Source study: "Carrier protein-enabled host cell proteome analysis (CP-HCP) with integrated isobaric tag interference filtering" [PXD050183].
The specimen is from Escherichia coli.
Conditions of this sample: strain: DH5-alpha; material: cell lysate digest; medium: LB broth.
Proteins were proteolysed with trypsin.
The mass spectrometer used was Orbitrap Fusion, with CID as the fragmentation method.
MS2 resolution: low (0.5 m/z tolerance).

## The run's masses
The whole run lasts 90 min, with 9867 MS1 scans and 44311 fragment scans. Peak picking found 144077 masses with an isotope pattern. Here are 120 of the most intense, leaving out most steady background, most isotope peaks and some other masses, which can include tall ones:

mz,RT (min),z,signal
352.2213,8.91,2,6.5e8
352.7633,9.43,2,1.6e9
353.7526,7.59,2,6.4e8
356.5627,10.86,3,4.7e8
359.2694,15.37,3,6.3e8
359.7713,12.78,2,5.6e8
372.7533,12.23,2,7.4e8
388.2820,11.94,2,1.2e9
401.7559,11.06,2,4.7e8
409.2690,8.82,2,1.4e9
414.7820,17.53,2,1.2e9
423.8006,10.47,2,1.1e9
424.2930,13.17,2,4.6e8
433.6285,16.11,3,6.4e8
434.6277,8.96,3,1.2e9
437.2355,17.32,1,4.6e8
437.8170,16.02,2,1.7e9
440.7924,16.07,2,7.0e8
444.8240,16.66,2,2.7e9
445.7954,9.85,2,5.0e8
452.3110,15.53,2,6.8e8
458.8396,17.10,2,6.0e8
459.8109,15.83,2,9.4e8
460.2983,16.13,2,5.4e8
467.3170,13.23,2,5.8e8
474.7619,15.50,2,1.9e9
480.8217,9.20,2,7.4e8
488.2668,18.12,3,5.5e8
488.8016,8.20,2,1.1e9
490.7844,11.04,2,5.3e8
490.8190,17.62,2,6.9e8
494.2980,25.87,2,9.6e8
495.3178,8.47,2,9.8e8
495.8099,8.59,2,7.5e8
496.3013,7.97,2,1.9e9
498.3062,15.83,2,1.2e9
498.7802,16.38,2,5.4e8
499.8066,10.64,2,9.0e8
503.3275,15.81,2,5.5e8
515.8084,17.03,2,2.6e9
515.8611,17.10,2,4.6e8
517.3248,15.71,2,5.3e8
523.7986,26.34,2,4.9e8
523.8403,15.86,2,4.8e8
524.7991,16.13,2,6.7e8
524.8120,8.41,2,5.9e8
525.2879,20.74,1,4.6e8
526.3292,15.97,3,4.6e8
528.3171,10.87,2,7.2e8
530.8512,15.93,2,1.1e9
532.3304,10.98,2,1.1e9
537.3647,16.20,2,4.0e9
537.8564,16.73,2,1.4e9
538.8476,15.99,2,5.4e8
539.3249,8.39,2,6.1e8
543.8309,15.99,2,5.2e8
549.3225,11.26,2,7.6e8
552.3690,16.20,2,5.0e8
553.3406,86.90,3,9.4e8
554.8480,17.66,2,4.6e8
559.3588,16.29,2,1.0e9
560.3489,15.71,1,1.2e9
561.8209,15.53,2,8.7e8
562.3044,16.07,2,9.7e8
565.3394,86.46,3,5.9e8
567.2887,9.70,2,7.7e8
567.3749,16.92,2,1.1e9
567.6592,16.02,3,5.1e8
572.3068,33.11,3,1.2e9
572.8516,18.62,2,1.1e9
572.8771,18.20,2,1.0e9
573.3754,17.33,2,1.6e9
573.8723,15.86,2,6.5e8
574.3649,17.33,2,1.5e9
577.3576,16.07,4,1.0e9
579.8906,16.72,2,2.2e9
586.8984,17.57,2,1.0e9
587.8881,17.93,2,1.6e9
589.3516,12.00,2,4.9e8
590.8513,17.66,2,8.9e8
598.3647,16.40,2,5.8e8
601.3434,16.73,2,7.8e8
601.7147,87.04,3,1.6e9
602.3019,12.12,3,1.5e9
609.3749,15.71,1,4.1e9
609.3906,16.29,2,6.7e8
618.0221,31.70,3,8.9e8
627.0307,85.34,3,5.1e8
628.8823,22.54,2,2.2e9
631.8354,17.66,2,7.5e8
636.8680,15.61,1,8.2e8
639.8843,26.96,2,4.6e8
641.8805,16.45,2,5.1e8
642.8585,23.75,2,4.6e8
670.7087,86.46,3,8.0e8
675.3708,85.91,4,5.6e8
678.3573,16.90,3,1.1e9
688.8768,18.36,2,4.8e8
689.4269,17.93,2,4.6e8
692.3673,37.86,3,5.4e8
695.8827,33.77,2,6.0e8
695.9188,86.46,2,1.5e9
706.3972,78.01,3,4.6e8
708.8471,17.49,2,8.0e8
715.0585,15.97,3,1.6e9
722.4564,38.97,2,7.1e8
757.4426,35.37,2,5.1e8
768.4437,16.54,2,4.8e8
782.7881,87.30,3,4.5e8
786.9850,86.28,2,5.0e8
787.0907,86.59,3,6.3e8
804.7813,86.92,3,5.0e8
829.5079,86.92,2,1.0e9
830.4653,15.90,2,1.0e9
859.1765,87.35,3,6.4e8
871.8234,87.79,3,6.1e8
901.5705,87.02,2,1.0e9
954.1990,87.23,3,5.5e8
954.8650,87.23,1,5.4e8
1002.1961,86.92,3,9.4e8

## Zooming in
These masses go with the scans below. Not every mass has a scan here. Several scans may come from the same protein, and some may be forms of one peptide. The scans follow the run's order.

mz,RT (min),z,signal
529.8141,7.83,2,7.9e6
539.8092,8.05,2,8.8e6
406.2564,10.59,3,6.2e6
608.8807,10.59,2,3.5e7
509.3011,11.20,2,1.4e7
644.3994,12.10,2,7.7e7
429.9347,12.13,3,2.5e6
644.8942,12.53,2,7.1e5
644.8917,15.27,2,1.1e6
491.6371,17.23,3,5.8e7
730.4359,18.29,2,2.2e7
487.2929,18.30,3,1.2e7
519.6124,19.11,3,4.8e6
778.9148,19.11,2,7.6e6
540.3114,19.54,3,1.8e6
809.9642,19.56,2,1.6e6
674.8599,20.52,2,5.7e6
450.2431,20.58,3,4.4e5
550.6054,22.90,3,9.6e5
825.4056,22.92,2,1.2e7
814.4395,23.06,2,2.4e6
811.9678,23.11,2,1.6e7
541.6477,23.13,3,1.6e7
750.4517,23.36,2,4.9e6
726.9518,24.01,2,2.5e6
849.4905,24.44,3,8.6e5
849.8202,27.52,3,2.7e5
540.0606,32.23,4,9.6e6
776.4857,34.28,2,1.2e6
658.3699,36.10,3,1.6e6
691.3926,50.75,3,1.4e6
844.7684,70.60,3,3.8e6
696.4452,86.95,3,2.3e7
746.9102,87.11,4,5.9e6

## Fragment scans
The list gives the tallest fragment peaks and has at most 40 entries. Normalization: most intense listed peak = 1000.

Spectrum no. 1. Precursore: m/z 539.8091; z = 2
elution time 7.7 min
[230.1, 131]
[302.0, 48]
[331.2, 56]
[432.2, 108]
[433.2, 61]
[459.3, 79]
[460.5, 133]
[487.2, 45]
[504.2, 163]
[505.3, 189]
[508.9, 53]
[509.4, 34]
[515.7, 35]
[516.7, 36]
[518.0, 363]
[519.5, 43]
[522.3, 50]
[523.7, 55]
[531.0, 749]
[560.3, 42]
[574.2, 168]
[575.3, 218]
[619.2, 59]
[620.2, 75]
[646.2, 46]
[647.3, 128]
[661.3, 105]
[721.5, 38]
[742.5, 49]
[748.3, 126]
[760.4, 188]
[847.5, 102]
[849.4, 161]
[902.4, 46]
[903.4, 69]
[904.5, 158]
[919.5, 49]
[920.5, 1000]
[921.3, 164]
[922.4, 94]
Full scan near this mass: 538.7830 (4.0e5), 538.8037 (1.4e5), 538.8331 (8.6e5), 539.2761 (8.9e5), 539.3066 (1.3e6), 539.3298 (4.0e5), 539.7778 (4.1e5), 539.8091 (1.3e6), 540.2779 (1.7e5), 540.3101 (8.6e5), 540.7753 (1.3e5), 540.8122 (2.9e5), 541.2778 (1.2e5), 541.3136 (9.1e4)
Peak annotations:
* 647.3 = y6
* 748.3 = y7 +T
* 331.2 = b1 +(tmt)-T
* 432.2 = b2 +T
* 560.3 = b3 +Q
* 661.3 = b4 +T
* 760.4 = b5 +V
* 847.5 = b6 +S
* 904.5 = b7 +G
* 302.0 = y3-17
* 742.5 = b5-18
* 531.0 = precursor-18(2+)
Best hit: (tmt)-TTQTVSGR (confidence 0.99)

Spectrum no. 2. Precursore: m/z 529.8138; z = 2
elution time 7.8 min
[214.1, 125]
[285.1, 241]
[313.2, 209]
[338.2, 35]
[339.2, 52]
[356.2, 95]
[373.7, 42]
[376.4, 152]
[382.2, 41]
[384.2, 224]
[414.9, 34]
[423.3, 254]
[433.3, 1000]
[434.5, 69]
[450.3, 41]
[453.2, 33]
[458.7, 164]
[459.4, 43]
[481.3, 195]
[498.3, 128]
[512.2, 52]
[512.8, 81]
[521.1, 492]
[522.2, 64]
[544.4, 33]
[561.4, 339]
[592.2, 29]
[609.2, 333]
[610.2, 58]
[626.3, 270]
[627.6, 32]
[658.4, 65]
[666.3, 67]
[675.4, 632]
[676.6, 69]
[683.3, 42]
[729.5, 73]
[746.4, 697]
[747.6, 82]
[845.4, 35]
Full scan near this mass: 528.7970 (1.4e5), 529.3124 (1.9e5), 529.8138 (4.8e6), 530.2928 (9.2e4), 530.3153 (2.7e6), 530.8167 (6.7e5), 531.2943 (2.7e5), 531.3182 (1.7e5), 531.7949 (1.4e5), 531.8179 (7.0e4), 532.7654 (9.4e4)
Peak annotations:
* 376.4 = y1 +K(tmt)
* 433.3 = y2 +G
* 561.4 = y3 +Q
* 675.4 = y4 +N
* 338.2 = y4(2+)
* 746.4 = y5 +A
* 373.7 = y5(2+)
* 845.4 = y6 +V
* 423.3 = y6(2+)
* 458.7 = y7(2+) +A
* 214.1 = b3 +AAA
* 313.2 = b4 +V
* 384.2 = b5 +A
* 498.3 = b6 +N
* 626.3 = b7 +Q
* 683.3 = b8 +G
* 544.4 = y3-17
* 658.4 = y4-17
* 729.5 = y5-17
* 481.3 = b6-17
* 666.3 = b8-17
* 285.1 = a4
* 356.2 = a5
* 521.1 = precursor-18(2+)
* 434.5 = y2 13C
* 747.6 = y5 13C
Best hit: AAAVANQGK(tmt) (confidence 0.99)

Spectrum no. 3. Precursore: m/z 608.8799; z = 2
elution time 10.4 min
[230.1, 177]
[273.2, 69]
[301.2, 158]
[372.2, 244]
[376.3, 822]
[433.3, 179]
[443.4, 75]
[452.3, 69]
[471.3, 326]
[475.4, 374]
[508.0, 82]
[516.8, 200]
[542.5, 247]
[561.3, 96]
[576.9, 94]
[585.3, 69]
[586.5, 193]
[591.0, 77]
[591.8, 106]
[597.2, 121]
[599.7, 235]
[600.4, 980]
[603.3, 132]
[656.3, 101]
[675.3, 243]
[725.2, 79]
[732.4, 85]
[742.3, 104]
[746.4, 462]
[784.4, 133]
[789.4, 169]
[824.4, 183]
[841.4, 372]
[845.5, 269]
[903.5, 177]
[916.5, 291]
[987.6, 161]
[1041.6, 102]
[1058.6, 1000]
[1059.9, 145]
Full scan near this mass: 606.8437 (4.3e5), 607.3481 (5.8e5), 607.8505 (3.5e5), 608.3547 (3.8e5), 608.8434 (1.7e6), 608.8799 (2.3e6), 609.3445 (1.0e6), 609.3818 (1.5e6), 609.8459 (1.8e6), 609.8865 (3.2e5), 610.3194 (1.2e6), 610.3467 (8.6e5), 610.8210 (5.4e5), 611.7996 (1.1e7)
Relative to scan 2, this peptide measures about 158.13 Da heavier. Recurring here: scan 2's y1, y2, y3, y4, y5 and y6. Moved by the same mass: scan 2's b3 to 372.2 (b2 here), b4 to 471.3 (b3 here), b5 to 542.5 (b4 here), b6 to 656.3 (b5 here), b7 to 784.4 (b6 here).
Peak annotations:
* 376.3 = y1 +K(tmt)
* 433.3 = y2 +G
* 561.3 = y3 +Q
* 675.3 = y4 +N
* 746.4 = y5 +A
* 845.5 = y6 +V
* 916.5 = y7 +A
* 301.2 = b1 +(tmt)-A
* 372.2 = b2 +A
* 471.3 = b3 +V
* 542.5 = b4 +A
* 656.3 = b5 +N
* 784.4 = b6 +Q
* 841.4 = b7 +G
* 824.4 = b7-17
* 273.2 = a1
* 443.4 = a3
* 599.7 = precursor-18(2+)
Best hit: (tmt)-AAVANQGK(tmt) (confidence 0.99)

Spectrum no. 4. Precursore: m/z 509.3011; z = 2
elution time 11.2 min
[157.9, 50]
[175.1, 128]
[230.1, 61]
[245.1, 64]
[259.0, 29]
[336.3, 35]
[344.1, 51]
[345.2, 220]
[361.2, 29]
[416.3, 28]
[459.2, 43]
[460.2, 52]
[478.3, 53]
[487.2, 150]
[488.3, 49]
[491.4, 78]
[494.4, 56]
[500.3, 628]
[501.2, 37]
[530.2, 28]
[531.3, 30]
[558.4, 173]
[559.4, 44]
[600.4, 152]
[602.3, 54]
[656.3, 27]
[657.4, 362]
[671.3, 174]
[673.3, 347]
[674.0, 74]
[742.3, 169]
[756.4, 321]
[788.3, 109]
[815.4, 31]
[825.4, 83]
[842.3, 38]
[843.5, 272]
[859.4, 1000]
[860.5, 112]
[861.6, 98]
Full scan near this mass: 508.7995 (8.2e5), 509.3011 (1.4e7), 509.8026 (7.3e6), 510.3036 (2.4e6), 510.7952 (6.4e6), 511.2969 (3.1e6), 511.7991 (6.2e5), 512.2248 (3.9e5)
Peak annotations:
* 175.1 = y1 +R
* 531.3 = y5
* 602.3 = y6 +A
* 673.3 = y7 +A
* 345.2 = b1 +(tmt)-D
* 416.3 = b2 +A
* 487.2 = b3 +A
* 600.4 = b4 +I
* 671.3 = b5 +A
* 742.3 = b6 +A
* 843.5 = b7 +T
* 259.0 = y2-17
* 656.3 = y7-17
* 825.4 = b7-18
* 459.2 = a3
* 500.3 = precursor-18(2+)
* 488.3 = b3 13C
Best hit: (tmt)-DAAIAATR (confidence 0.99)

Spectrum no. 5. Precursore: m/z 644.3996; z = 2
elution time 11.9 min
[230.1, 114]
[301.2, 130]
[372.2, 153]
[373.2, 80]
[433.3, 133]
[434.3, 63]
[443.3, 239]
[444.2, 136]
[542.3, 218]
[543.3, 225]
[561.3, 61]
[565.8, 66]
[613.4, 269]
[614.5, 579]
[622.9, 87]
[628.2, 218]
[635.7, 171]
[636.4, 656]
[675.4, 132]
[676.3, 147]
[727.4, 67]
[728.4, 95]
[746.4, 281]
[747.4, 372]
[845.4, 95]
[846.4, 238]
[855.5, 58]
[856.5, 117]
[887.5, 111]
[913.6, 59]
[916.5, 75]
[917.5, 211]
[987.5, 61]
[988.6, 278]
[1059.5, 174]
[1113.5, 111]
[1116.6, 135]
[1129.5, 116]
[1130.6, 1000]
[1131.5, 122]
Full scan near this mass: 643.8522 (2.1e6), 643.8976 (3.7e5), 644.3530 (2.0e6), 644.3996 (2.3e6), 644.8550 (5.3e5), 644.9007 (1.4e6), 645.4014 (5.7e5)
Against scan 2, this peptide measures about 229.17 Da heavier. Recurring here: scan 2's y2, y3, y4, y5 and y6. Moved by the same mass: scan 2's b3 to 443.3, b4 to 542.3, b5 to 613.4, b6 to 727.4, b7 to 855.5.
Peak annotations:
* 433.3 = y2 +GK(tmt)
* 561.3 = y3 +Q
* 675.4 = y4 +N
* 746.4 = y5 +A
* 845.4 = y6 +V
* 916.5 = y7 +A
* 987.5 = y8 +A
* 301.2 = b1 +(tmt)-A
* 372.2 = b2 +A
* 443.3 = b3 +A
* 542.3 = b4 +V
* 613.4 = b5 +A
* 727.4 = b6 +N
* 855.5 = b7 +Q
* 543.3 = y3-18
* 728.4 = y5-18
* 635.7 = precursor-18(2+)
* 636.4 = precursor-17(2+)
Best hit: (tmt)-AAAVANQGK(tmt) (confidence 0.99)

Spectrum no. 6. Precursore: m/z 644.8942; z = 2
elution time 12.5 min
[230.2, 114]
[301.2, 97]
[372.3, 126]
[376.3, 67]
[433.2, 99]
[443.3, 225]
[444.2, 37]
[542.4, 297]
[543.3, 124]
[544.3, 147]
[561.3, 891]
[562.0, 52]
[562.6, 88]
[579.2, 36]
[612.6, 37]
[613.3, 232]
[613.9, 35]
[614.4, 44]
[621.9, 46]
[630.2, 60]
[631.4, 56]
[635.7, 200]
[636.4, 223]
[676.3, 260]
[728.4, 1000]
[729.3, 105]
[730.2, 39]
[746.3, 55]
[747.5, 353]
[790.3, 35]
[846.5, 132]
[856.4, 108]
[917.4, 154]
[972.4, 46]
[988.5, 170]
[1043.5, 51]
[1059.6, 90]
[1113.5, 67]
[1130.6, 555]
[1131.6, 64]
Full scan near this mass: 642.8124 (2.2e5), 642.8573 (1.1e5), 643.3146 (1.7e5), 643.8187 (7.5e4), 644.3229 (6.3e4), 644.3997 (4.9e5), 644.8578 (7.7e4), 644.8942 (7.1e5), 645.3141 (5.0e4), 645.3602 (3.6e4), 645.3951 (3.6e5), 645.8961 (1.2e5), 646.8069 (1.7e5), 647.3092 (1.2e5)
Compared with scan 5, the neutral mass is about 0.99 Da heavier. The peaks in common include scan 5's b1, b2, b3, b4, b5, y2 and y3.
Peak annotations:
* 376.3 = y1 +K(tmt)
* 433.2 = y2 +G
* 561.3 = y3 +Q
* 676.3 = y4 +N(deam)
* 747.5 = y5 +A
* 846.5 = y6 +V
* 917.4 = y7 +A
* 988.5 = y8 +A
* 301.2 = b1 +(tmt)-A
* 372.3 = b2 +A
* 443.3 = b3 +A
* 542.4 = b4 +V
* 613.3 = b5 +A
* 728.4 = b6 +N(deam)
* 856.4 = b7 +Q
* 544.3 = y3-17
* 635.7 = precursor-18(2+)
* 444.2 = b3 13C
* 729.3 = b6 13C
Best hit: (tmt)-AAAVAN(deam)QGK(tmt) (confidence 0.90)

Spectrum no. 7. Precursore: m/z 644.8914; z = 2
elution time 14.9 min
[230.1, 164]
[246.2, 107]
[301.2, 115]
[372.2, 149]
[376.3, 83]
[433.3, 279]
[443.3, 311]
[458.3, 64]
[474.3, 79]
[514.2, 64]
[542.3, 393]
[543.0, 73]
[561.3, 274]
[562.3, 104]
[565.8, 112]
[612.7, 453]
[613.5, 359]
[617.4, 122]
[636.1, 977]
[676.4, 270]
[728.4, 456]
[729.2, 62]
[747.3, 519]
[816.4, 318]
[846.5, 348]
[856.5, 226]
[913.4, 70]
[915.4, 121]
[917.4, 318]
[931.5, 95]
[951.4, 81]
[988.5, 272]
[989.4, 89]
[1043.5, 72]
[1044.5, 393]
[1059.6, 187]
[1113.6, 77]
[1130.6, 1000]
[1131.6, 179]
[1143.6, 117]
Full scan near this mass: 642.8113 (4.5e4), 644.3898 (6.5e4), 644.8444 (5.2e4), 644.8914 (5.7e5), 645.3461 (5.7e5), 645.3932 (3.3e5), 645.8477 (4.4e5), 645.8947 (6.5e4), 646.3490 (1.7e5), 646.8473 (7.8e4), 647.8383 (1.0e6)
Same precursor as scan 6, but 2 min later. The peaks in common include that scan's y1, y2, y3, y4, y5, y6, y7 and y8.
Peak annotations:
* 376.3 = y1 +K(tmt)
* 433.3 = y2 +G
* 561.3 = y3 +Q
* 676.4 = y4 +N(deam)
* 747.3 = y5 +A
* 846.5 = y6 +V
* 917.4 = y7 +A
* 988.5 = y8 +A
* 301.2 = b1 +(tmt)-A
* 372.2 = b2 +A
* 443.3 = b3 +A
* 542.3 = b4 +V
* 728.4 = b6 +AN(deam)
* 856.5 = b7 +Q
* 913.4 = b8 +G
* 514.2 = a4
* 636.1 = precursor-18(2+)
* 562.3 = y3 13C
* 729.2 = b6 13C
* 989.4 = y8 13C
Best hit: (tmt)-AAAVAN(deam)QGK(tmt) (confidence 0.98)

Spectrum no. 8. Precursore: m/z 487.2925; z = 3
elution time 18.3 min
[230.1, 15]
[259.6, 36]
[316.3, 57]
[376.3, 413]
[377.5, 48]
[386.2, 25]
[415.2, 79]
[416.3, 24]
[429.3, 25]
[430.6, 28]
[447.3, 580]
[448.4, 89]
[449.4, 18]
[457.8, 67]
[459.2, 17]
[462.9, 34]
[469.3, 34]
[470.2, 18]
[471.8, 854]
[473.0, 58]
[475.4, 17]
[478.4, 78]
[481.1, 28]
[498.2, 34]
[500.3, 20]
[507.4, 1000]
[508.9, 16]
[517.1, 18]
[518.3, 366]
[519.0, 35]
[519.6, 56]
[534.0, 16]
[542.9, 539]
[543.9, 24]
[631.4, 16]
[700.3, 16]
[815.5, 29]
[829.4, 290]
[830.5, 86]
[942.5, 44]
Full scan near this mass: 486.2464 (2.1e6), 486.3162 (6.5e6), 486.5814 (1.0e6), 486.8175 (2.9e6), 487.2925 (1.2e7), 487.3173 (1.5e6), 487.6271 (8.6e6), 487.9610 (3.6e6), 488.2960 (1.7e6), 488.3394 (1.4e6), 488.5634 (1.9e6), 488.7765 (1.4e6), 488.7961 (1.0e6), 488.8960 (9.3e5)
Peak annotations:
* 376.3 = y1 +K(tmt)
* 447.3 = y2 +A
* 518.3 = y3 +A
* 259.6 = y3(2+)
* 631.4 = y4 +I
* 316.3 = y4(2+)
* 700.3 = b5
* 829.4 = b6 +E
* 415.2 = b6(2+)
* 942.5 = b7 +I
* 471.8 = b7(2+)
* 507.4 = b8(2+) +A
* 542.9 = b9(2+) +A
* 500.3 = y3-18
* 462.9 = b7-18(2+)
* 498.2 = b8-18(2+)
* 377.5 = y1 13C
* 448.4 = y2 13C
* 830.5 = b6 13C
Best hit: (tmt)-LGNADEIAAK(tmt) (confidence 0.99)

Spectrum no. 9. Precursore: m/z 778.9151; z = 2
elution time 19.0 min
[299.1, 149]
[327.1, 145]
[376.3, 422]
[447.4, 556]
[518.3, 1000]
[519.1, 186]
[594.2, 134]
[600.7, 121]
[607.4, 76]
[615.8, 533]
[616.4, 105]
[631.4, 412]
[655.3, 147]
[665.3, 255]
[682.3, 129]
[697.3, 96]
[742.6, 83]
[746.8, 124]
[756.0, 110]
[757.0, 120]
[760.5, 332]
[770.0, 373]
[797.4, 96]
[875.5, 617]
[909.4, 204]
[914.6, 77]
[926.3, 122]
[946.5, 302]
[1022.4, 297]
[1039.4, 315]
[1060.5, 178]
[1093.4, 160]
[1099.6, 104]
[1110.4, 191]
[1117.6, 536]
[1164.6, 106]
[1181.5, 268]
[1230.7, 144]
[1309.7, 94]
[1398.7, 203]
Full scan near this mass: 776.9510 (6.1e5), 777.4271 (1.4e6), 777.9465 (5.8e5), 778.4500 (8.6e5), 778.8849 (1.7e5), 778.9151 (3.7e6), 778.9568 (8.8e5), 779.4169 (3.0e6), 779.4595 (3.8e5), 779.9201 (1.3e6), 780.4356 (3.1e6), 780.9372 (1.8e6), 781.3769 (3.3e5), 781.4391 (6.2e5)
Against scan 8, the neutral mass is about 96.96 Da heavier. Shared peaks include that scan's y1, y2, y3 and y4. Shifted by that mass: scan 8's b5 to 797.4 (b7 here), b6 to 926.3 (b8 here), b7 to 1039.4 (b9 here).
Peak annotations:
* 376.3 = y1 +K(tmt)
* 447.4 = y2 +A
* 518.3 = y3 +A
* 631.4 = y4 +I
* 760.5 = y5 +E
* 875.5 = y6 +D
* 946.5 = y7 +A
* 1060.5 = y8 +N
* 1117.6 = y9 +G
* 1230.7 = y10 +L
* 615.8 = y10(2+)
* 697.3 = y11(2+) +Y
* 327.1 = b2 +YY
* 682.3 = b6
* 797.4 = b7 +D
* 926.3 = b8 +E
* 1039.4 = b9 +I
* 1110.4 = b10 +A
* 1181.5 = b11 +A
* 1099.6 = y9-18
* 594.2 = b5-17
* 665.3 = b6-17
* 909.4 = b8-17
* 1022.4 = b9-17
* 1093.4 = b10-17
* 299.1 = a2
* 770.0 = precursor-18(2+)
* 519.1 = y3 13C
Best hit: YYLGNADEIAAK(tmt) (confidence 0.99)

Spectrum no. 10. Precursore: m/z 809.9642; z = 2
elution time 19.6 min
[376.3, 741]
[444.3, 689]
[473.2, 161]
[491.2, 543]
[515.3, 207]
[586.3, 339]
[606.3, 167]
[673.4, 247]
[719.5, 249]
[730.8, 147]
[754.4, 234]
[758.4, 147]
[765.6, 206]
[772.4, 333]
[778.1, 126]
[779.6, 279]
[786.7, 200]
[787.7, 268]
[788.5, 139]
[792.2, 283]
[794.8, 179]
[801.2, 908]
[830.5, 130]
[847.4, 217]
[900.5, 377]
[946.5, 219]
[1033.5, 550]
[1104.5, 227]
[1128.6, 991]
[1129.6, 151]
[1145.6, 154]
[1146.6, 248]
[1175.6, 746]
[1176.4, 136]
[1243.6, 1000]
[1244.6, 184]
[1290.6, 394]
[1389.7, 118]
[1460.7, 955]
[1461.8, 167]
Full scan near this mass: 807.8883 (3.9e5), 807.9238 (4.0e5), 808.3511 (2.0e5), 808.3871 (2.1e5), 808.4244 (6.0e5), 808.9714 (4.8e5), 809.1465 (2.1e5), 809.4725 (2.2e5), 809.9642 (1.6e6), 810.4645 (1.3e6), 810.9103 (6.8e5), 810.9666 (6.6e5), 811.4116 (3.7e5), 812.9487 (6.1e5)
Peak annotations:
* 376.3 = y1 +K(tmt)
* 491.2 = y2 +D
* 606.3 = y3 +D
* 719.5 = y4 +L
* 847.4 = y5 +Q
* 946.5 = y6 +V
* 1033.5 = y7 +S
* 1104.5 = y8 +A
* 1175.6 = y9 +A
* 1290.6 = y10 +D
* 444.3 = b2 +(tmt)-VD
* 515.3 = b3 +A
* 586.3 = b4 +A
* 673.4 = b5 +S
* 772.4 = b6 +V
* 900.5 = b7 +Q
* 1128.6 = b9 +LD
* 1243.6 = b10 +D
* 473.2 = y2-18
* 830.5 = y5-17
* 754.4 = b6-18
* 801.2 = precursor-18(2+)
* 1129.6 = b9 13C
* 1176.4 = y9 13C
* 1244.6 = b10 13C
Best hit: (tmt)-VDAASVQLDDK(tmt) (confidence 0.99)

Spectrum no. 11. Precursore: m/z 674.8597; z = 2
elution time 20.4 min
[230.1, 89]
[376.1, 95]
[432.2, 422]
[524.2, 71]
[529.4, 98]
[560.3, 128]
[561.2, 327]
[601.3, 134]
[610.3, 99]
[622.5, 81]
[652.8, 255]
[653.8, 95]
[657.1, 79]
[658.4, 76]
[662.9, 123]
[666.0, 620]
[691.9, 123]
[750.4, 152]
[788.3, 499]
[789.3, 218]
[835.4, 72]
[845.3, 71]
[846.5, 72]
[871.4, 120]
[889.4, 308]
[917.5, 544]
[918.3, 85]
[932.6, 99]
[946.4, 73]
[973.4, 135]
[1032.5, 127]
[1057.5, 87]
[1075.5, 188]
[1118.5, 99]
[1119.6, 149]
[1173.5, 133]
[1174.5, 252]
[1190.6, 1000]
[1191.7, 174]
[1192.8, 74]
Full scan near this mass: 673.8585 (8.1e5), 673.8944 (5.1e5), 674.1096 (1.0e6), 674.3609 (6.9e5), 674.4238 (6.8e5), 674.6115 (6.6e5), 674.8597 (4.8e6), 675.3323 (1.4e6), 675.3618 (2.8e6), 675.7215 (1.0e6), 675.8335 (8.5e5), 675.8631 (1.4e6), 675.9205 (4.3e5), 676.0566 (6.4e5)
Peak annotations:
* 917.5 = y7
* 1032.5 = y8 +D
* 432.2 = b2 +(tmt)-SD
* 889.4 = b6
* 1075.5 = b7 +W
* 1174.5 = b8 +V
* 871.4 = b6-18
* 1057.5 = b7-18
* 561.2 = y4 or b3
* 788.3 = y6 or b5
* 666.0 = precursor-18(2+)
* 918.3 = y7 13C
Best hit: (tmt)-SDELNTWVR (confidence 0.99)

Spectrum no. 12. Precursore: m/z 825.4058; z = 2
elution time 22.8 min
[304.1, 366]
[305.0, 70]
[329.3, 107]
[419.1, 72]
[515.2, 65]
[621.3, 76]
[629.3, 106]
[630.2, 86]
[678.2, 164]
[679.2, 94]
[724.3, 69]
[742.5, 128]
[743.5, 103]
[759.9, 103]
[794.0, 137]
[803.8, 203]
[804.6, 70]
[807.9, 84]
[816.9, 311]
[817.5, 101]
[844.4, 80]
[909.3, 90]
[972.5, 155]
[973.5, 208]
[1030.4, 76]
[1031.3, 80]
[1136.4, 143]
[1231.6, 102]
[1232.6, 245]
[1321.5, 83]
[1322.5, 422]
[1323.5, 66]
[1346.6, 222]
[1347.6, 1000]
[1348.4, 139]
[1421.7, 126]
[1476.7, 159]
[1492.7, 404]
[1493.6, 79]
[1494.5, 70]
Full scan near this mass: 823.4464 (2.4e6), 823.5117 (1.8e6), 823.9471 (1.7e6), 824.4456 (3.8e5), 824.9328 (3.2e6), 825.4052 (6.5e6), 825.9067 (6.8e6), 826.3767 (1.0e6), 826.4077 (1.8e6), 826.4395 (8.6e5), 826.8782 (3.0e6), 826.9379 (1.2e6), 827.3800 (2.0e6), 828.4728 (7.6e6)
Peak annotations:
* 304.1 = y2 +ER
* 419.1 = y3 +D
* 621.3 = y5 +SD
* 678.2 = y6 +G
* 1321.5 = y11
* 329.3 = b1 +(tmt)-V
* 515.2 = b2 +W
* 629.3 = b3 +N
* 742.5 = b4 +I
* 972.5 = b6 +TE
* 1231.6 = b9 +GSD
* 1346.6 = b10 +D
* 724.3 = b4-18
* 679.2 = y6 13C
Best hit: (tmt)-VWNITEGSDDER (confidence 0.99)

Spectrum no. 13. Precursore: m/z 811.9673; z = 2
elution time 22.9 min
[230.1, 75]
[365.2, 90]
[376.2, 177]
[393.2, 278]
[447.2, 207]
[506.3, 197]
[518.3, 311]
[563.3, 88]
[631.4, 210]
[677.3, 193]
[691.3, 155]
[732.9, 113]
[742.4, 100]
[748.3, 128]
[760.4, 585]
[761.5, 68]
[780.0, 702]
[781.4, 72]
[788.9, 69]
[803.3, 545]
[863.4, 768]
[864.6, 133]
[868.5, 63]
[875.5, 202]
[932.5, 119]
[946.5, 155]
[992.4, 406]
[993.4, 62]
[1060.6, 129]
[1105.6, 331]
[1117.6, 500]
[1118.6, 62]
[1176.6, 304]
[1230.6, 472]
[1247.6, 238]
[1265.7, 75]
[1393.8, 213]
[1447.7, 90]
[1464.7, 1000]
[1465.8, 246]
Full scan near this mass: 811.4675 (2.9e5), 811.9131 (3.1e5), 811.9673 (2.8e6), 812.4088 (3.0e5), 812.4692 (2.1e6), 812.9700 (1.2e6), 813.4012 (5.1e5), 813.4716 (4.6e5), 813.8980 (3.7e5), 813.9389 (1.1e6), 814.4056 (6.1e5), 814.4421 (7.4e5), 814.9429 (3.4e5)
Relative to scan 9, the neutral mass is about 66.10 Da heavier. The peaks in common include that scan's y3, y4, y5, y6, y7, y8, y9 and y10. Moved by the same mass: that scan's b2 to 393.2 (b1 here), b6 to 748.3 (b5 here), b7 to 863.4 (b6 here), b8 to 992.4 (b7 here), b9 to 1105.6 (b8 here).
Peak annotations:
* 376.2 = y1 +K(tmt)
* 447.2 = y2 +A
* 518.3 = y3 +A
* 631.4 = y4 +I
* 760.4 = y5 +E
* 875.5 = y6 +D
* 946.5 = y7 +A
* 1060.6 = y8 +N
* 1117.6 = y9 +G
* 1230.6 = y10 +L
* 393.2 = b1 +(tmt)-Y
* 506.3 = b2 +L
* 563.3 = b3 +G
* 677.3 = b4 +N
* 748.3 = b5 +A
* 863.4 = b6 +D
* 992.4 = b7 +E
* 1105.6 = b8 +I
* 1176.6 = b9 +A
* 1247.6 = b10 +A
* 742.4 = y5-18
* 365.2 = a1
* 803.3 = precursor-18(2+)
* 761.5 = y5 13C
* 864.6 = b6 13C
* 993.4 = b7 13C
* 1118.6 = y9 13C
Best hit: (tmt)-YLGNADEIAAK(tmt) (confidence 0.99)

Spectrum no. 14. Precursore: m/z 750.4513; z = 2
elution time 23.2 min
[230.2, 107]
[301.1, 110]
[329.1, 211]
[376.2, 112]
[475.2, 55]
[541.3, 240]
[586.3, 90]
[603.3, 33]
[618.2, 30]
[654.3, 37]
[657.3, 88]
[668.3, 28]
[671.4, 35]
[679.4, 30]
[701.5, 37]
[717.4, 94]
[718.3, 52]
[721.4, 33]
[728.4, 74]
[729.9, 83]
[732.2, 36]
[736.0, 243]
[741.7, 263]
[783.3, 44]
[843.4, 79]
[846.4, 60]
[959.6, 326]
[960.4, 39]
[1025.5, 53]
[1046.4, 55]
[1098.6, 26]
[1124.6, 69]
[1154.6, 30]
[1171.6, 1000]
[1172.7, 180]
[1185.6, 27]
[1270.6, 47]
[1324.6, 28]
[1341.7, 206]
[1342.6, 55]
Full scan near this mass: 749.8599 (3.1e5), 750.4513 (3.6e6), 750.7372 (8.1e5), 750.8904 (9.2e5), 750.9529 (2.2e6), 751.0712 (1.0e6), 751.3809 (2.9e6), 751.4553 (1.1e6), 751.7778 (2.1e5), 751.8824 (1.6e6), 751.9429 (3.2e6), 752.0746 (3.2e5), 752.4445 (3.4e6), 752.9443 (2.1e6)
Peak annotations:
* 376.2 = y1 +K(tmt)
* 475.2 = y2 +V
* 603.3 = y3 +Q
* 717.4 = y4 +N
* 846.4 = y5 +E
* 959.6 = y6 +L
* 1171.6 = y8 +PD
* 329.1 = b1 +(tmt)-V
* 541.3 = b3 +PD
* 654.3 = b4 +L
* 783.3 = b5 +E
* 1025.5 = b7 +NQ
* 1124.6 = b8 +V
* 1154.6 = y8-17
* 301.1 = a1
* 586.3 = y3-17 or y8(2+)
* 741.7 = precursor-18(2+)
* 718.3 = y4 13C
* 960.4 = y6 13C
* 1172.7 = y8 13C
Best hit: (tmt)-VPDLENQVK(tmt) (confidence 0.99)

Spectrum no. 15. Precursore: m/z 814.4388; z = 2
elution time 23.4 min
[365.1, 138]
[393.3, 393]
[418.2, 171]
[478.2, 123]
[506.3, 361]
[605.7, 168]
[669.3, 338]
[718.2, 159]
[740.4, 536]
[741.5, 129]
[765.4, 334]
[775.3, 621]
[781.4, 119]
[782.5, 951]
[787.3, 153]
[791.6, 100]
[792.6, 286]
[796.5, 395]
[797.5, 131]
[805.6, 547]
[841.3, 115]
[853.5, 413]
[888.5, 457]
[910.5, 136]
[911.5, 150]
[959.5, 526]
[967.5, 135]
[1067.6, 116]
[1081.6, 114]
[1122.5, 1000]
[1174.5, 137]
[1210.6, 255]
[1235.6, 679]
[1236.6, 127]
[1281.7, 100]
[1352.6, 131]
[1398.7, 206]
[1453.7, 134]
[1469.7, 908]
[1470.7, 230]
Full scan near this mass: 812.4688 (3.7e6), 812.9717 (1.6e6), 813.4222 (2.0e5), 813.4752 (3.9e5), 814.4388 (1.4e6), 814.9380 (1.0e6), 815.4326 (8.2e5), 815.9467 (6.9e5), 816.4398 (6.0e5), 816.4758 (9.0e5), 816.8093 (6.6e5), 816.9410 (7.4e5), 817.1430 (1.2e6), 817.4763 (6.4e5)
Peak annotations:
* 418.2 = y4
* 718.2 = y7 +GNE
* 775.3 = y8 +G
* 888.5 = y9 +L
* 959.5 = y10 +A
* 1122.5 = y11 +Y
* 1235.6 = y12 +I
* 393.3 = b1 +(tmt)-Y
* 506.3 = b2 +I
* 669.3 = b3 +Y
* 740.4 = b4 +A
* 853.5 = b5 +L
* 910.5 = b6 +G
* 967.5 = b7 +G
* 1081.6 = b8 +N
* 1210.6 = b9 +E
* 1281.7 = b10 +A
* 1352.6 = b11 +A
* 1453.7 = b12 +T
* 365.1 = a1
* 478.2 = a2
* 805.6 = precursor-18(2+)
* 741.5 = b4 13C
* 1236.6 = y12 13C
Best hit: (tmt)-YIYALGGNEAATR (confidence 0.99)

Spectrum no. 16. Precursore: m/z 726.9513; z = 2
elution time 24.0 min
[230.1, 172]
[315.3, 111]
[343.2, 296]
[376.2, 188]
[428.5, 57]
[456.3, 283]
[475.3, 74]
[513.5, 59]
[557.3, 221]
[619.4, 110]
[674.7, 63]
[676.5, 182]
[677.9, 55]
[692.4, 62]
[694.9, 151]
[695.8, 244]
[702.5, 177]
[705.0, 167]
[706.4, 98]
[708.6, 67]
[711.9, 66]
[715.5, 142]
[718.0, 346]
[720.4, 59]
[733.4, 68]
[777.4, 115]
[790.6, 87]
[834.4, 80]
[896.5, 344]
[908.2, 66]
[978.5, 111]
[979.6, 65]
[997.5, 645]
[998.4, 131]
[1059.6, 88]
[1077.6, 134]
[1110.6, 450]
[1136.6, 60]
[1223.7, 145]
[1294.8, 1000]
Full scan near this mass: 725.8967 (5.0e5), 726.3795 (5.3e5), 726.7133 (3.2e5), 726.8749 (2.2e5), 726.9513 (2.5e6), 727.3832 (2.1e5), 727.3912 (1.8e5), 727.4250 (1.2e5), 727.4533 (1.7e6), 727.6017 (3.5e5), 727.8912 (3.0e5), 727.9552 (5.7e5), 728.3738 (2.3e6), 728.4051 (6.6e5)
Peak annotations:
* 376.2 = y1 +K(tmt)
* 475.3 = y2 +V
* 619.4 = y4 +GS
* 676.5 = y5 +G
* 733.4 = y6 +G
* 896.5 = y7 +Y
* 997.5 = y8 +T
* 1110.6 = y9 +I
* 343.2 = b1 +(tmt)-L
* 456.3 = b2 +I
* 557.3 = b3 +T
* 720.4 = b4 +Y
* 777.4 = b5 +G
* 834.4 = b6 +G
* 978.5 = b8 +GS
* 1077.6 = b9 +V
* 702.5 = b4-18
* 1059.6 = b9-18
* 315.3 = a1
* 428.5 = a2
* 692.4 = a4
* 718.0 = precursor-18(2+)
* 998.4 = y8 13C
Best hit: (tmt)-LITYGGGSVK(tmt) (confidence 0.99)

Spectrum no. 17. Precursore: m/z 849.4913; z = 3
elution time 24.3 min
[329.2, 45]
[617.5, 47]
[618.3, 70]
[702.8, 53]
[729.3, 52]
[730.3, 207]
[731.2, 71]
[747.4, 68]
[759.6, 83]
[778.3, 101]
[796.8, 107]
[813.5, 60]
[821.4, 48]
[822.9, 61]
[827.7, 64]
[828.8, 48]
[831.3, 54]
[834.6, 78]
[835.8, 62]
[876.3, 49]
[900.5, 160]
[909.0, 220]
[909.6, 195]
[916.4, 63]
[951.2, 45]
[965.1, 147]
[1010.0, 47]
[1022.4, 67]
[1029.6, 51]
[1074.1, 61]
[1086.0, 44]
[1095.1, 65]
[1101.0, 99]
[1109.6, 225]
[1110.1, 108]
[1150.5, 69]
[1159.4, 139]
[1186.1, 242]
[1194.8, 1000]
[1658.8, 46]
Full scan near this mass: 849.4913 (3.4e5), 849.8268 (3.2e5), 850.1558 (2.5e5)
Peak annotations:
* 618.3 = y3 +NQK(tmt)
* 747.4 = y4 +E
* 876.3 = y5 +E
* 617.5 = y6(2+) +K(tmt)
* 702.8 = y8(2+) +GL
* 759.6 = y9(2+) +N
* 909.0 = y12(2+) +SVI
* 1010.0 = y14(2+) +SD
* 1074.1 = y15(2+) +Q
* 1109.6 = y16(2+) +A
* 329.2 = b1 +(tmt)-V
* 730.3 = b5
* 916.4 = b7 +SV
* 1029.6 = b8 +I
* 900.5 = b13(2+)
* 965.1 = b14(2+) +E
* 1022.4 = b15(2+) +N
* 1086.0 = b16(2+) +Q
* 729.3 = y4-18
* 1101.0 = y16-17(2+) or y16-18(2+)
* 731.2 = b5 13C
Best hit: (tmt)-VAQSDSVINGLK(tmt)EENQK(tmt) (confidence 0.99)

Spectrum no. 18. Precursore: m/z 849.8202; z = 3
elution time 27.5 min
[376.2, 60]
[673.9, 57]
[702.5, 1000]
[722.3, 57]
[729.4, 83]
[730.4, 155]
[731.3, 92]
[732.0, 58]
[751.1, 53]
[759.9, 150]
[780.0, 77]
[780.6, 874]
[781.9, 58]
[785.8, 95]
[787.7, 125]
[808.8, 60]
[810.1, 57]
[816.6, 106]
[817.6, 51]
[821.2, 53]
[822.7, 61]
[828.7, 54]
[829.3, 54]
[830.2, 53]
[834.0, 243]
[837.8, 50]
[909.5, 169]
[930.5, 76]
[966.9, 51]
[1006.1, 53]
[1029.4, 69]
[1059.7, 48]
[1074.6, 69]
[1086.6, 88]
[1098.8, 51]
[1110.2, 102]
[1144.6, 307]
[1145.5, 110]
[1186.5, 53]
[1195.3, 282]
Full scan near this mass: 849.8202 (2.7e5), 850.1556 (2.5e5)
Against scan 17, the neutral mass is about 0.99 Da heavier. The peaks in common include that scan's b5, b8, y8(2+), y9(2+) and y15(2+).
Peak annotations:
* 376.2 = y1 +K(tmt)
* 702.5 = y8(2+)
* 759.9 = y9(2+) +N(deam)
* 816.6 = y10(2+) +I
* 909.5 = y12(2+) +SV
* 966.9 = y13(2+) +D
* 1074.6 = y15(2+) +QS
* 1110.2 = y16(2+) +A
* 730.4 = b5
* 1029.4 = b8 +SVI
* 1144.6 = b9 +N(deam)
* 1086.6 = b16(2+)
* 729.4 = y4-18
* 751.1 = y9-18(2+)
* 731.3 = b5 13C
* 1145.5 = b9 13C
Best hit: (tmt)-VAQSDSVIN(deam)GLK(tmt)EENQK(tmt) (confidence 0.99)

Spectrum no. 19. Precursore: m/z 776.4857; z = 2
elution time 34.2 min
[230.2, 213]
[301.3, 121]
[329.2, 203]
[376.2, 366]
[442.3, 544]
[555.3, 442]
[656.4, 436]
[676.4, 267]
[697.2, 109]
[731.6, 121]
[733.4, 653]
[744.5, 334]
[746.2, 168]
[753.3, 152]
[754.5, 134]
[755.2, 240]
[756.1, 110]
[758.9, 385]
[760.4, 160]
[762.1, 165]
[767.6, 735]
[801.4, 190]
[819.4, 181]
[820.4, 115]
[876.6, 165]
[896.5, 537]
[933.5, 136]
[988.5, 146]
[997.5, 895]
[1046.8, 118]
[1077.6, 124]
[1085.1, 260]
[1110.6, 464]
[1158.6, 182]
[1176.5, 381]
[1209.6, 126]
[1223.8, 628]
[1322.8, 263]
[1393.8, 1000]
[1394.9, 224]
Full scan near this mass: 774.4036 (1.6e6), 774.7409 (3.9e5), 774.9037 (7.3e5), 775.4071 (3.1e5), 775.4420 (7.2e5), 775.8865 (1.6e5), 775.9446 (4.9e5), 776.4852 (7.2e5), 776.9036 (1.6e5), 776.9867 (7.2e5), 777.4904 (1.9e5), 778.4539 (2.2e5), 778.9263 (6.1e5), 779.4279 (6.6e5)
Relative to scan 16, the neutral mass is about 99.07 Da heavier. Recurring here: that scan's y1, y5, y6, y7, y8 and y9. Shifted by that mass: scan 16's b1 to 442.3 (b2 here), b2 to 555.3 (b3 here), b3 to 656.4 (b4 here), b4 to 819.4 (b5 here), b5 to 876.6 (b6 here).
Peak annotations:
* 376.2 = y1 +K(tmt)
* 676.4 = y5
* 733.4 = y6 +G
* 896.5 = y7 +Y
* 997.5 = y8 +T
* 1110.6 = y9 +I
* 1223.8 = y10 +L
* 329.2 = b1 +(tmt)-V
* 442.3 = b2 +L
* 555.3 = b3 +I
* 656.4 = b4 +T
* 819.4 = b5 +Y
* 876.6 = b6 +G
* 933.5 = b7 +G
* 1077.6 = b9 +GS
* 1176.5 = b10 +V
* 801.4 = b5-18
* 1158.6 = b10-18
* 301.3 = a1
* 767.6 = precursor-18(2+)
* 820.4 = b5 13C
Best hit: (tmt)-VLITYGGGSVK(tmt) (confidence 0.99)

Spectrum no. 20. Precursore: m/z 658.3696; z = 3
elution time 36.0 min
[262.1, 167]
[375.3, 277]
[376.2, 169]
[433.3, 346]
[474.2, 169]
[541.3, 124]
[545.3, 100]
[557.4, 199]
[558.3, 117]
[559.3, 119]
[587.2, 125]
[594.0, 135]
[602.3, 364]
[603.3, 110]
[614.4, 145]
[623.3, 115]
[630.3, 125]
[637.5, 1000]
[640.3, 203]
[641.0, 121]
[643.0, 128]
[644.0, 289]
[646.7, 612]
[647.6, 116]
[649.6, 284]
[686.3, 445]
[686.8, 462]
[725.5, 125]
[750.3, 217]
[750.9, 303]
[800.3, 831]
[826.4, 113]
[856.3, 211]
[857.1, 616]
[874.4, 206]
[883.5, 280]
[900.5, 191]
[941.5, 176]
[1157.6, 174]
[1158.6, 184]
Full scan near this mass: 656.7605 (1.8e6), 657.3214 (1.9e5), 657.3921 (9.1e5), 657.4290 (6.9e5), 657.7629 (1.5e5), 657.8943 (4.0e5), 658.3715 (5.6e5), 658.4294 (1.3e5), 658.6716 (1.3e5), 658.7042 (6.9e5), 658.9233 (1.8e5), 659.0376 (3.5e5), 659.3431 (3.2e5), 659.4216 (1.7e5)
Peak annotations:
* 262.1 = y2 +SR
* 375.3 = y3 +I
* 474.2 = y4 +V
* 545.3 = y5 +A
* 602.3 = y6 +G
* 874.4 = y9 +SNA
* 557.4 = b3 +(tmt)-LTL
* 725.5 = b5 +PA
* 826.4 = b6 +T
* 883.5 = b7 +G
* 594.0 = b10(2+) +SES
* 686.8 = b12(2+) +NA
* 750.3 = b14(2+) +GA
* 800.3 = b15(2+) +V
* 541.3 = b9-18(2+)
* 603.3 = y6 13C
Best hit: (tmt)-LTLPATGSESNAGAVISR (confidence 0.99)

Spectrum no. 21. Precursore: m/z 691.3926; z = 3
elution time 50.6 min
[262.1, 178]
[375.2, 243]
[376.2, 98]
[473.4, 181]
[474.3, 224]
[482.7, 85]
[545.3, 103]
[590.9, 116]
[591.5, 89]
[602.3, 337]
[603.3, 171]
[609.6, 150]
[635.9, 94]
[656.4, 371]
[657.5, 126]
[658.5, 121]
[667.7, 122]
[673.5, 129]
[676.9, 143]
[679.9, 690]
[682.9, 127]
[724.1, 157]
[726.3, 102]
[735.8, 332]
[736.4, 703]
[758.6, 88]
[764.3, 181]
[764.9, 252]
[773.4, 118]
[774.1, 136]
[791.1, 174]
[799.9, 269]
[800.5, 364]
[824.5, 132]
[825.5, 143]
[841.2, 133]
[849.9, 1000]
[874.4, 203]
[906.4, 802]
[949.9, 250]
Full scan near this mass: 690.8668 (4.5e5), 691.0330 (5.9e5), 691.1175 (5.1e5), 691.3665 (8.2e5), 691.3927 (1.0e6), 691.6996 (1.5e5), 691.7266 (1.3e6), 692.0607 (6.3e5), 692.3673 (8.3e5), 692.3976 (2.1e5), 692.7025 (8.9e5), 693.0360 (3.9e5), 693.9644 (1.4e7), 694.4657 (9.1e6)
Compared with scan 20, the neutral mass is about 99.07 Da heavier. The peaks in common include scan 20's y2, y3, y4, y5, y6 and y9. Moved by the same mass, divided by the ion's charge: that scan's b3 to 656.4 (b4 here), b5 to 824.5 (b6 here), b14(2+) to 799.9 (b15(2+) here), b15(2+) to 849.9 (b16(2+) here).
Peak annotations:
* 262.1 = y2 +SR
* 375.2 = y3 +I
* 474.3 = y4 +V
* 545.3 = y5 +A
* 602.3 = y6 +G
* 673.5 = y7 +A
* 874.4 = y9 +SN
* 656.4 = b4
* 824.5 = b6 +PA
* 735.8 = b13(2+)
* 764.3 = b14(2+) +G
* 799.9 = b15(2+) +A
* 849.9 = b16(2+) +V
* 906.4 = b17(2+) +I
* 590.9 = b10-18(2+)
* 791.1 = b15-18(2+)
* 603.3 = y6 13C
* 657.5 = b4 13C
Best hit: (tmt)-VLTLPATGSESNAGAVISR (confidence 0.99)

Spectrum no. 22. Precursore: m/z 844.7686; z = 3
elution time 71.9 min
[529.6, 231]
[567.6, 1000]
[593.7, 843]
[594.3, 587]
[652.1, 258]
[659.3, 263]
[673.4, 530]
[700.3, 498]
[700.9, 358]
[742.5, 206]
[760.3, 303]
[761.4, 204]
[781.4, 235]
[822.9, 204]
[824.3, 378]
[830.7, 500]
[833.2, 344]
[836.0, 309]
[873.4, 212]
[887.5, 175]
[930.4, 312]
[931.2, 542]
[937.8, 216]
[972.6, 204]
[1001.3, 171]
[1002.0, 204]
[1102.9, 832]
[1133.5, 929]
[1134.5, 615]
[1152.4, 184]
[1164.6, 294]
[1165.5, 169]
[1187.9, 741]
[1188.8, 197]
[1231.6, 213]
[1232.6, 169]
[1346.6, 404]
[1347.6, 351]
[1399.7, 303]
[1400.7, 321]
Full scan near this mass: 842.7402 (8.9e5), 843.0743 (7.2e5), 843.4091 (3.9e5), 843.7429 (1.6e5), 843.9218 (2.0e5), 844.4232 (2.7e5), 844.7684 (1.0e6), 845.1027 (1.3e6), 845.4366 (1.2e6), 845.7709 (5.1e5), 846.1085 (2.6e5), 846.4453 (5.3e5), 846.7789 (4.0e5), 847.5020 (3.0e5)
Compared with scan 12, the neutral mass is about 882.49 Da heavier. The peaks in common include that scan's b4, b6, b9 and b10.
Peak annotations:
* 673.4 = y7
* 529.6 = y10(2+) +RID
* 593.7 = y11(2+) +E
* 781.4 = y15(2+)
* 1102.9 = y20(2+)
* 742.5 = b4
* 972.6 = b6 +TE
* 1231.6 = b9 +GSD
* 1346.6 = b10 +D
* 873.4 = b13(2+) +ERI
* 930.4 = b14(2+) +D
* 1232.6 = b9 13C
* 1347.6 = b10 13C
Best hit: (tmt)-VWNITEGSDDERIDAAIAATR (confidence 0.90)

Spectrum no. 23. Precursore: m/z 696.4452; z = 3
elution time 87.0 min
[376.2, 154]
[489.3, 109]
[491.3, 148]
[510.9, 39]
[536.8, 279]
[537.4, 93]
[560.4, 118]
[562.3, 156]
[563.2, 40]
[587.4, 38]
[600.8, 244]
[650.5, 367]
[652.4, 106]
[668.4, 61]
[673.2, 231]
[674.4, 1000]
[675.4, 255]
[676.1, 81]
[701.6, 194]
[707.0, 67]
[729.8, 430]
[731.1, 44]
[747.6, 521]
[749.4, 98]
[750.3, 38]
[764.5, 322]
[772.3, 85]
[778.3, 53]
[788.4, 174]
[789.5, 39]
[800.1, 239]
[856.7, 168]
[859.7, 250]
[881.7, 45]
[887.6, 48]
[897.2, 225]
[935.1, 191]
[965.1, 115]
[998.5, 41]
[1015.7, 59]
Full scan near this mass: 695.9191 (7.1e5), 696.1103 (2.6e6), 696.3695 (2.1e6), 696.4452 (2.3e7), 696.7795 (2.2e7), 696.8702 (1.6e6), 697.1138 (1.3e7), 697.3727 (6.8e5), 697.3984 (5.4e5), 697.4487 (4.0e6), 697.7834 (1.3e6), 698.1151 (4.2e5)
Peak annotations:
* 376.2 = y1 +K(tmt)
* 489.3 = y2 +L
* 560.4 = y3 +A
* 675.4 = y4 +D
* 788.4 = y5 +L
* 887.6 = y6 +V
* 1015.7 = y7 +Q
* 587.4 = b1 +(tmt)-K(tmt)
* 536.8 = b6(2+)
* 600.8 = b7(2+) +Q
* 650.5 = b8(2+) +V
* 707.0 = b9(2+) +L
* 764.5 = b10(2+) +D
* 800.1 = b11(2+) +A
* 856.7 = b12(2+) +L
* 998.5 = y7-17
* 789.5 = y5 13C
Best hit: (tmt)-K(tmt)TGVLDQVLDALK(tmt) (confidence 0.99)

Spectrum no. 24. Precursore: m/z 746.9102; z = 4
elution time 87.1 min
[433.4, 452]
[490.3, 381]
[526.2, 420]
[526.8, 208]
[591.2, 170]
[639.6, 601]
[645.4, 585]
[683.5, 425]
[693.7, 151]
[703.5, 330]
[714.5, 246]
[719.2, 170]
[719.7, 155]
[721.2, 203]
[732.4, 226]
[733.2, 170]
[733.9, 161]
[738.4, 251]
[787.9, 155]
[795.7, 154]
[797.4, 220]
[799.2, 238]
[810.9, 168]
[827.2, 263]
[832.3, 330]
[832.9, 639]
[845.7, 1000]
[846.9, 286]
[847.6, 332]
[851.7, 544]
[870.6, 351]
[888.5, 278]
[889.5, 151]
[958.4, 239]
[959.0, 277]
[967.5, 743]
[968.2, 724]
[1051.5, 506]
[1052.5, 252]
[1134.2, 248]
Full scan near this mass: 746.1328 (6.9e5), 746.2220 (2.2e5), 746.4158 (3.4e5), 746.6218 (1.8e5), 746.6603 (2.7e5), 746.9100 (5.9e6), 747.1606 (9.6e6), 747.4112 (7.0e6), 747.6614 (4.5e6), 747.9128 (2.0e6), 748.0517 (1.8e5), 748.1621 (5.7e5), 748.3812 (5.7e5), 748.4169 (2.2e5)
Peak annotations:
* 433.4 = y2 +GK(tmt)
* 591.2 = y4 +TG
* 683.5 = y10(2+)
* 797.4 = y12(2+) +ID
* 967.5 = y15(2+) +PEN
* 645.4 = y15(3+)
* 703.5 = b5
* 888.5 = b7 +AN
* 1051.5 = b8 +Y
* 490.3 = y3 or b2
* 889.5 = b7 13C
* 1052.5 = b8 13C
Best hit: (tmt)-FIAAAANYPENIDPWHILQTGGK(tmt) (confidence 0.99)

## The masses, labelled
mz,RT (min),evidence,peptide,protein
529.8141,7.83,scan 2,AAAVANQGK(tmt),gpmA
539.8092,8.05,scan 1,(tmt)-TTQTVSGR,rbsC
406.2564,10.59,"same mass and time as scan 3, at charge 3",(tmt)-AAVANQGK(tmt),gpmA
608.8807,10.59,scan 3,(tmt)-AAVANQGK(tmt),gpmA
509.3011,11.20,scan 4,(tmt)-DAAIAATR,yqhD
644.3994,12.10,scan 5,(tmt)-AAAVANQGK(tmt),gpmA
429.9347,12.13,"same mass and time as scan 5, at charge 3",(tmt)-AAAVANQGK(tmt),gpmA
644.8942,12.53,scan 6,(tmt)-AAAVAN(deam)QGK(tmt),gpmA
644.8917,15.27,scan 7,(tmt)-AAAVAN(deam)QGK(tmt),gpmA
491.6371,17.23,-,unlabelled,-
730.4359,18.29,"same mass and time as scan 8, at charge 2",(tmt)-LGNADEIAAK(tmt),gpmA
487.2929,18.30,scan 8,(tmt)-LGNADEIAAK(tmt),gpmA
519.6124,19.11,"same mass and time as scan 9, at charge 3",YYLGNADEIAAK(tmt),gpmA
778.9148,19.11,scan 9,YYLGNADEIAAK(tmt),gpmA
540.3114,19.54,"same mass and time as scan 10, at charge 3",(tmt)-VDAASVQLDDK(tmt),ygiM
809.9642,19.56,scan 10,(tmt)-VDAASVQLDDK(tmt),ygiM
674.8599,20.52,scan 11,(tmt)-SDELNTWVR,ygiM
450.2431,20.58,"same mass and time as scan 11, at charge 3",(tmt)-SDELNTWVR,ygiM
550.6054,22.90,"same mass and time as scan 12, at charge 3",(tmt)-VWNITEGSDDER,yqhD
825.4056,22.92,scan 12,(tmt)-VWNITEGSDDER,yqhD
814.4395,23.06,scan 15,(tmt)-YIYALGGNEAATR,rbsC
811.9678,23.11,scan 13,(tmt)-YLGNADEIAAK(tmt),gpmA
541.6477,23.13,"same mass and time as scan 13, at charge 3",(tmt)-YLGNADEIAAK(tmt),gpmA
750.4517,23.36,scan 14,(tmt)-VPDLENQVK(tmt),ygiM
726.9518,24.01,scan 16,(tmt)-LITYGGGSVK(tmt),yqhD
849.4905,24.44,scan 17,(tmt)-VAQSDSVINGLK(tmt)EENQK(tmt),ygiM
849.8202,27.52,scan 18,(tmt)-VAQSDSVIN(deam)GLK(tmt)EENQK(tmt),ygiM
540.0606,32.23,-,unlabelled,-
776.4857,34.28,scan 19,(tmt)-VLITYGGGSVK(tmt),yqhD
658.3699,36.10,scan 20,(tmt)-LTLPATGSESNAGAVISR,yqhD
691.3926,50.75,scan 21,(tmt)-VLTLPATGSESNAGAVISR,yqhD
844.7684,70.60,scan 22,(tmt)-VWNITEGSDDERIDAAIAATR,yqhD
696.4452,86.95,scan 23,(tmt)-K(tmt)TGVLDQVLDALK(tmt),yqhD
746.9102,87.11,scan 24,(tmt)-FIAAAANYPENIDPWHILQTGGK(tmt),yqhD

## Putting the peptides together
- Scans 1 and 15: 2 peptides of Ribose import permease protein RbsC (rbsC, P0AGI3). These scans cover residues 2-9 and 198-210 of its 321 residues.
- Scans 2, 3, 5, 6, 7, 8, 9 and 13: 5 peptides of 2,3-bisphosphoglycerate-dependent phosphoglycerate mutase (gpmA, P62709). These scans cover residues 228-248 of its 250 residues.
- Scans 4, 12, 16, 19, 20, 21, 22, 23 and 24: 9 peptides of NADPH-dependent aldehyde reductase YqhD (yqhD, Q46856). These scans cover residues 32-55, 103-125, 136-154 and 311-331 of its 387 residues.
- Scans 10, 11, 14, 17 and 18: 4 peptides of Uncharacterized protein YgiM (ygiM, P0ADU0). These scans cover residues 29-37, 95-103, 127-143 and 155-165 of its 206 residues.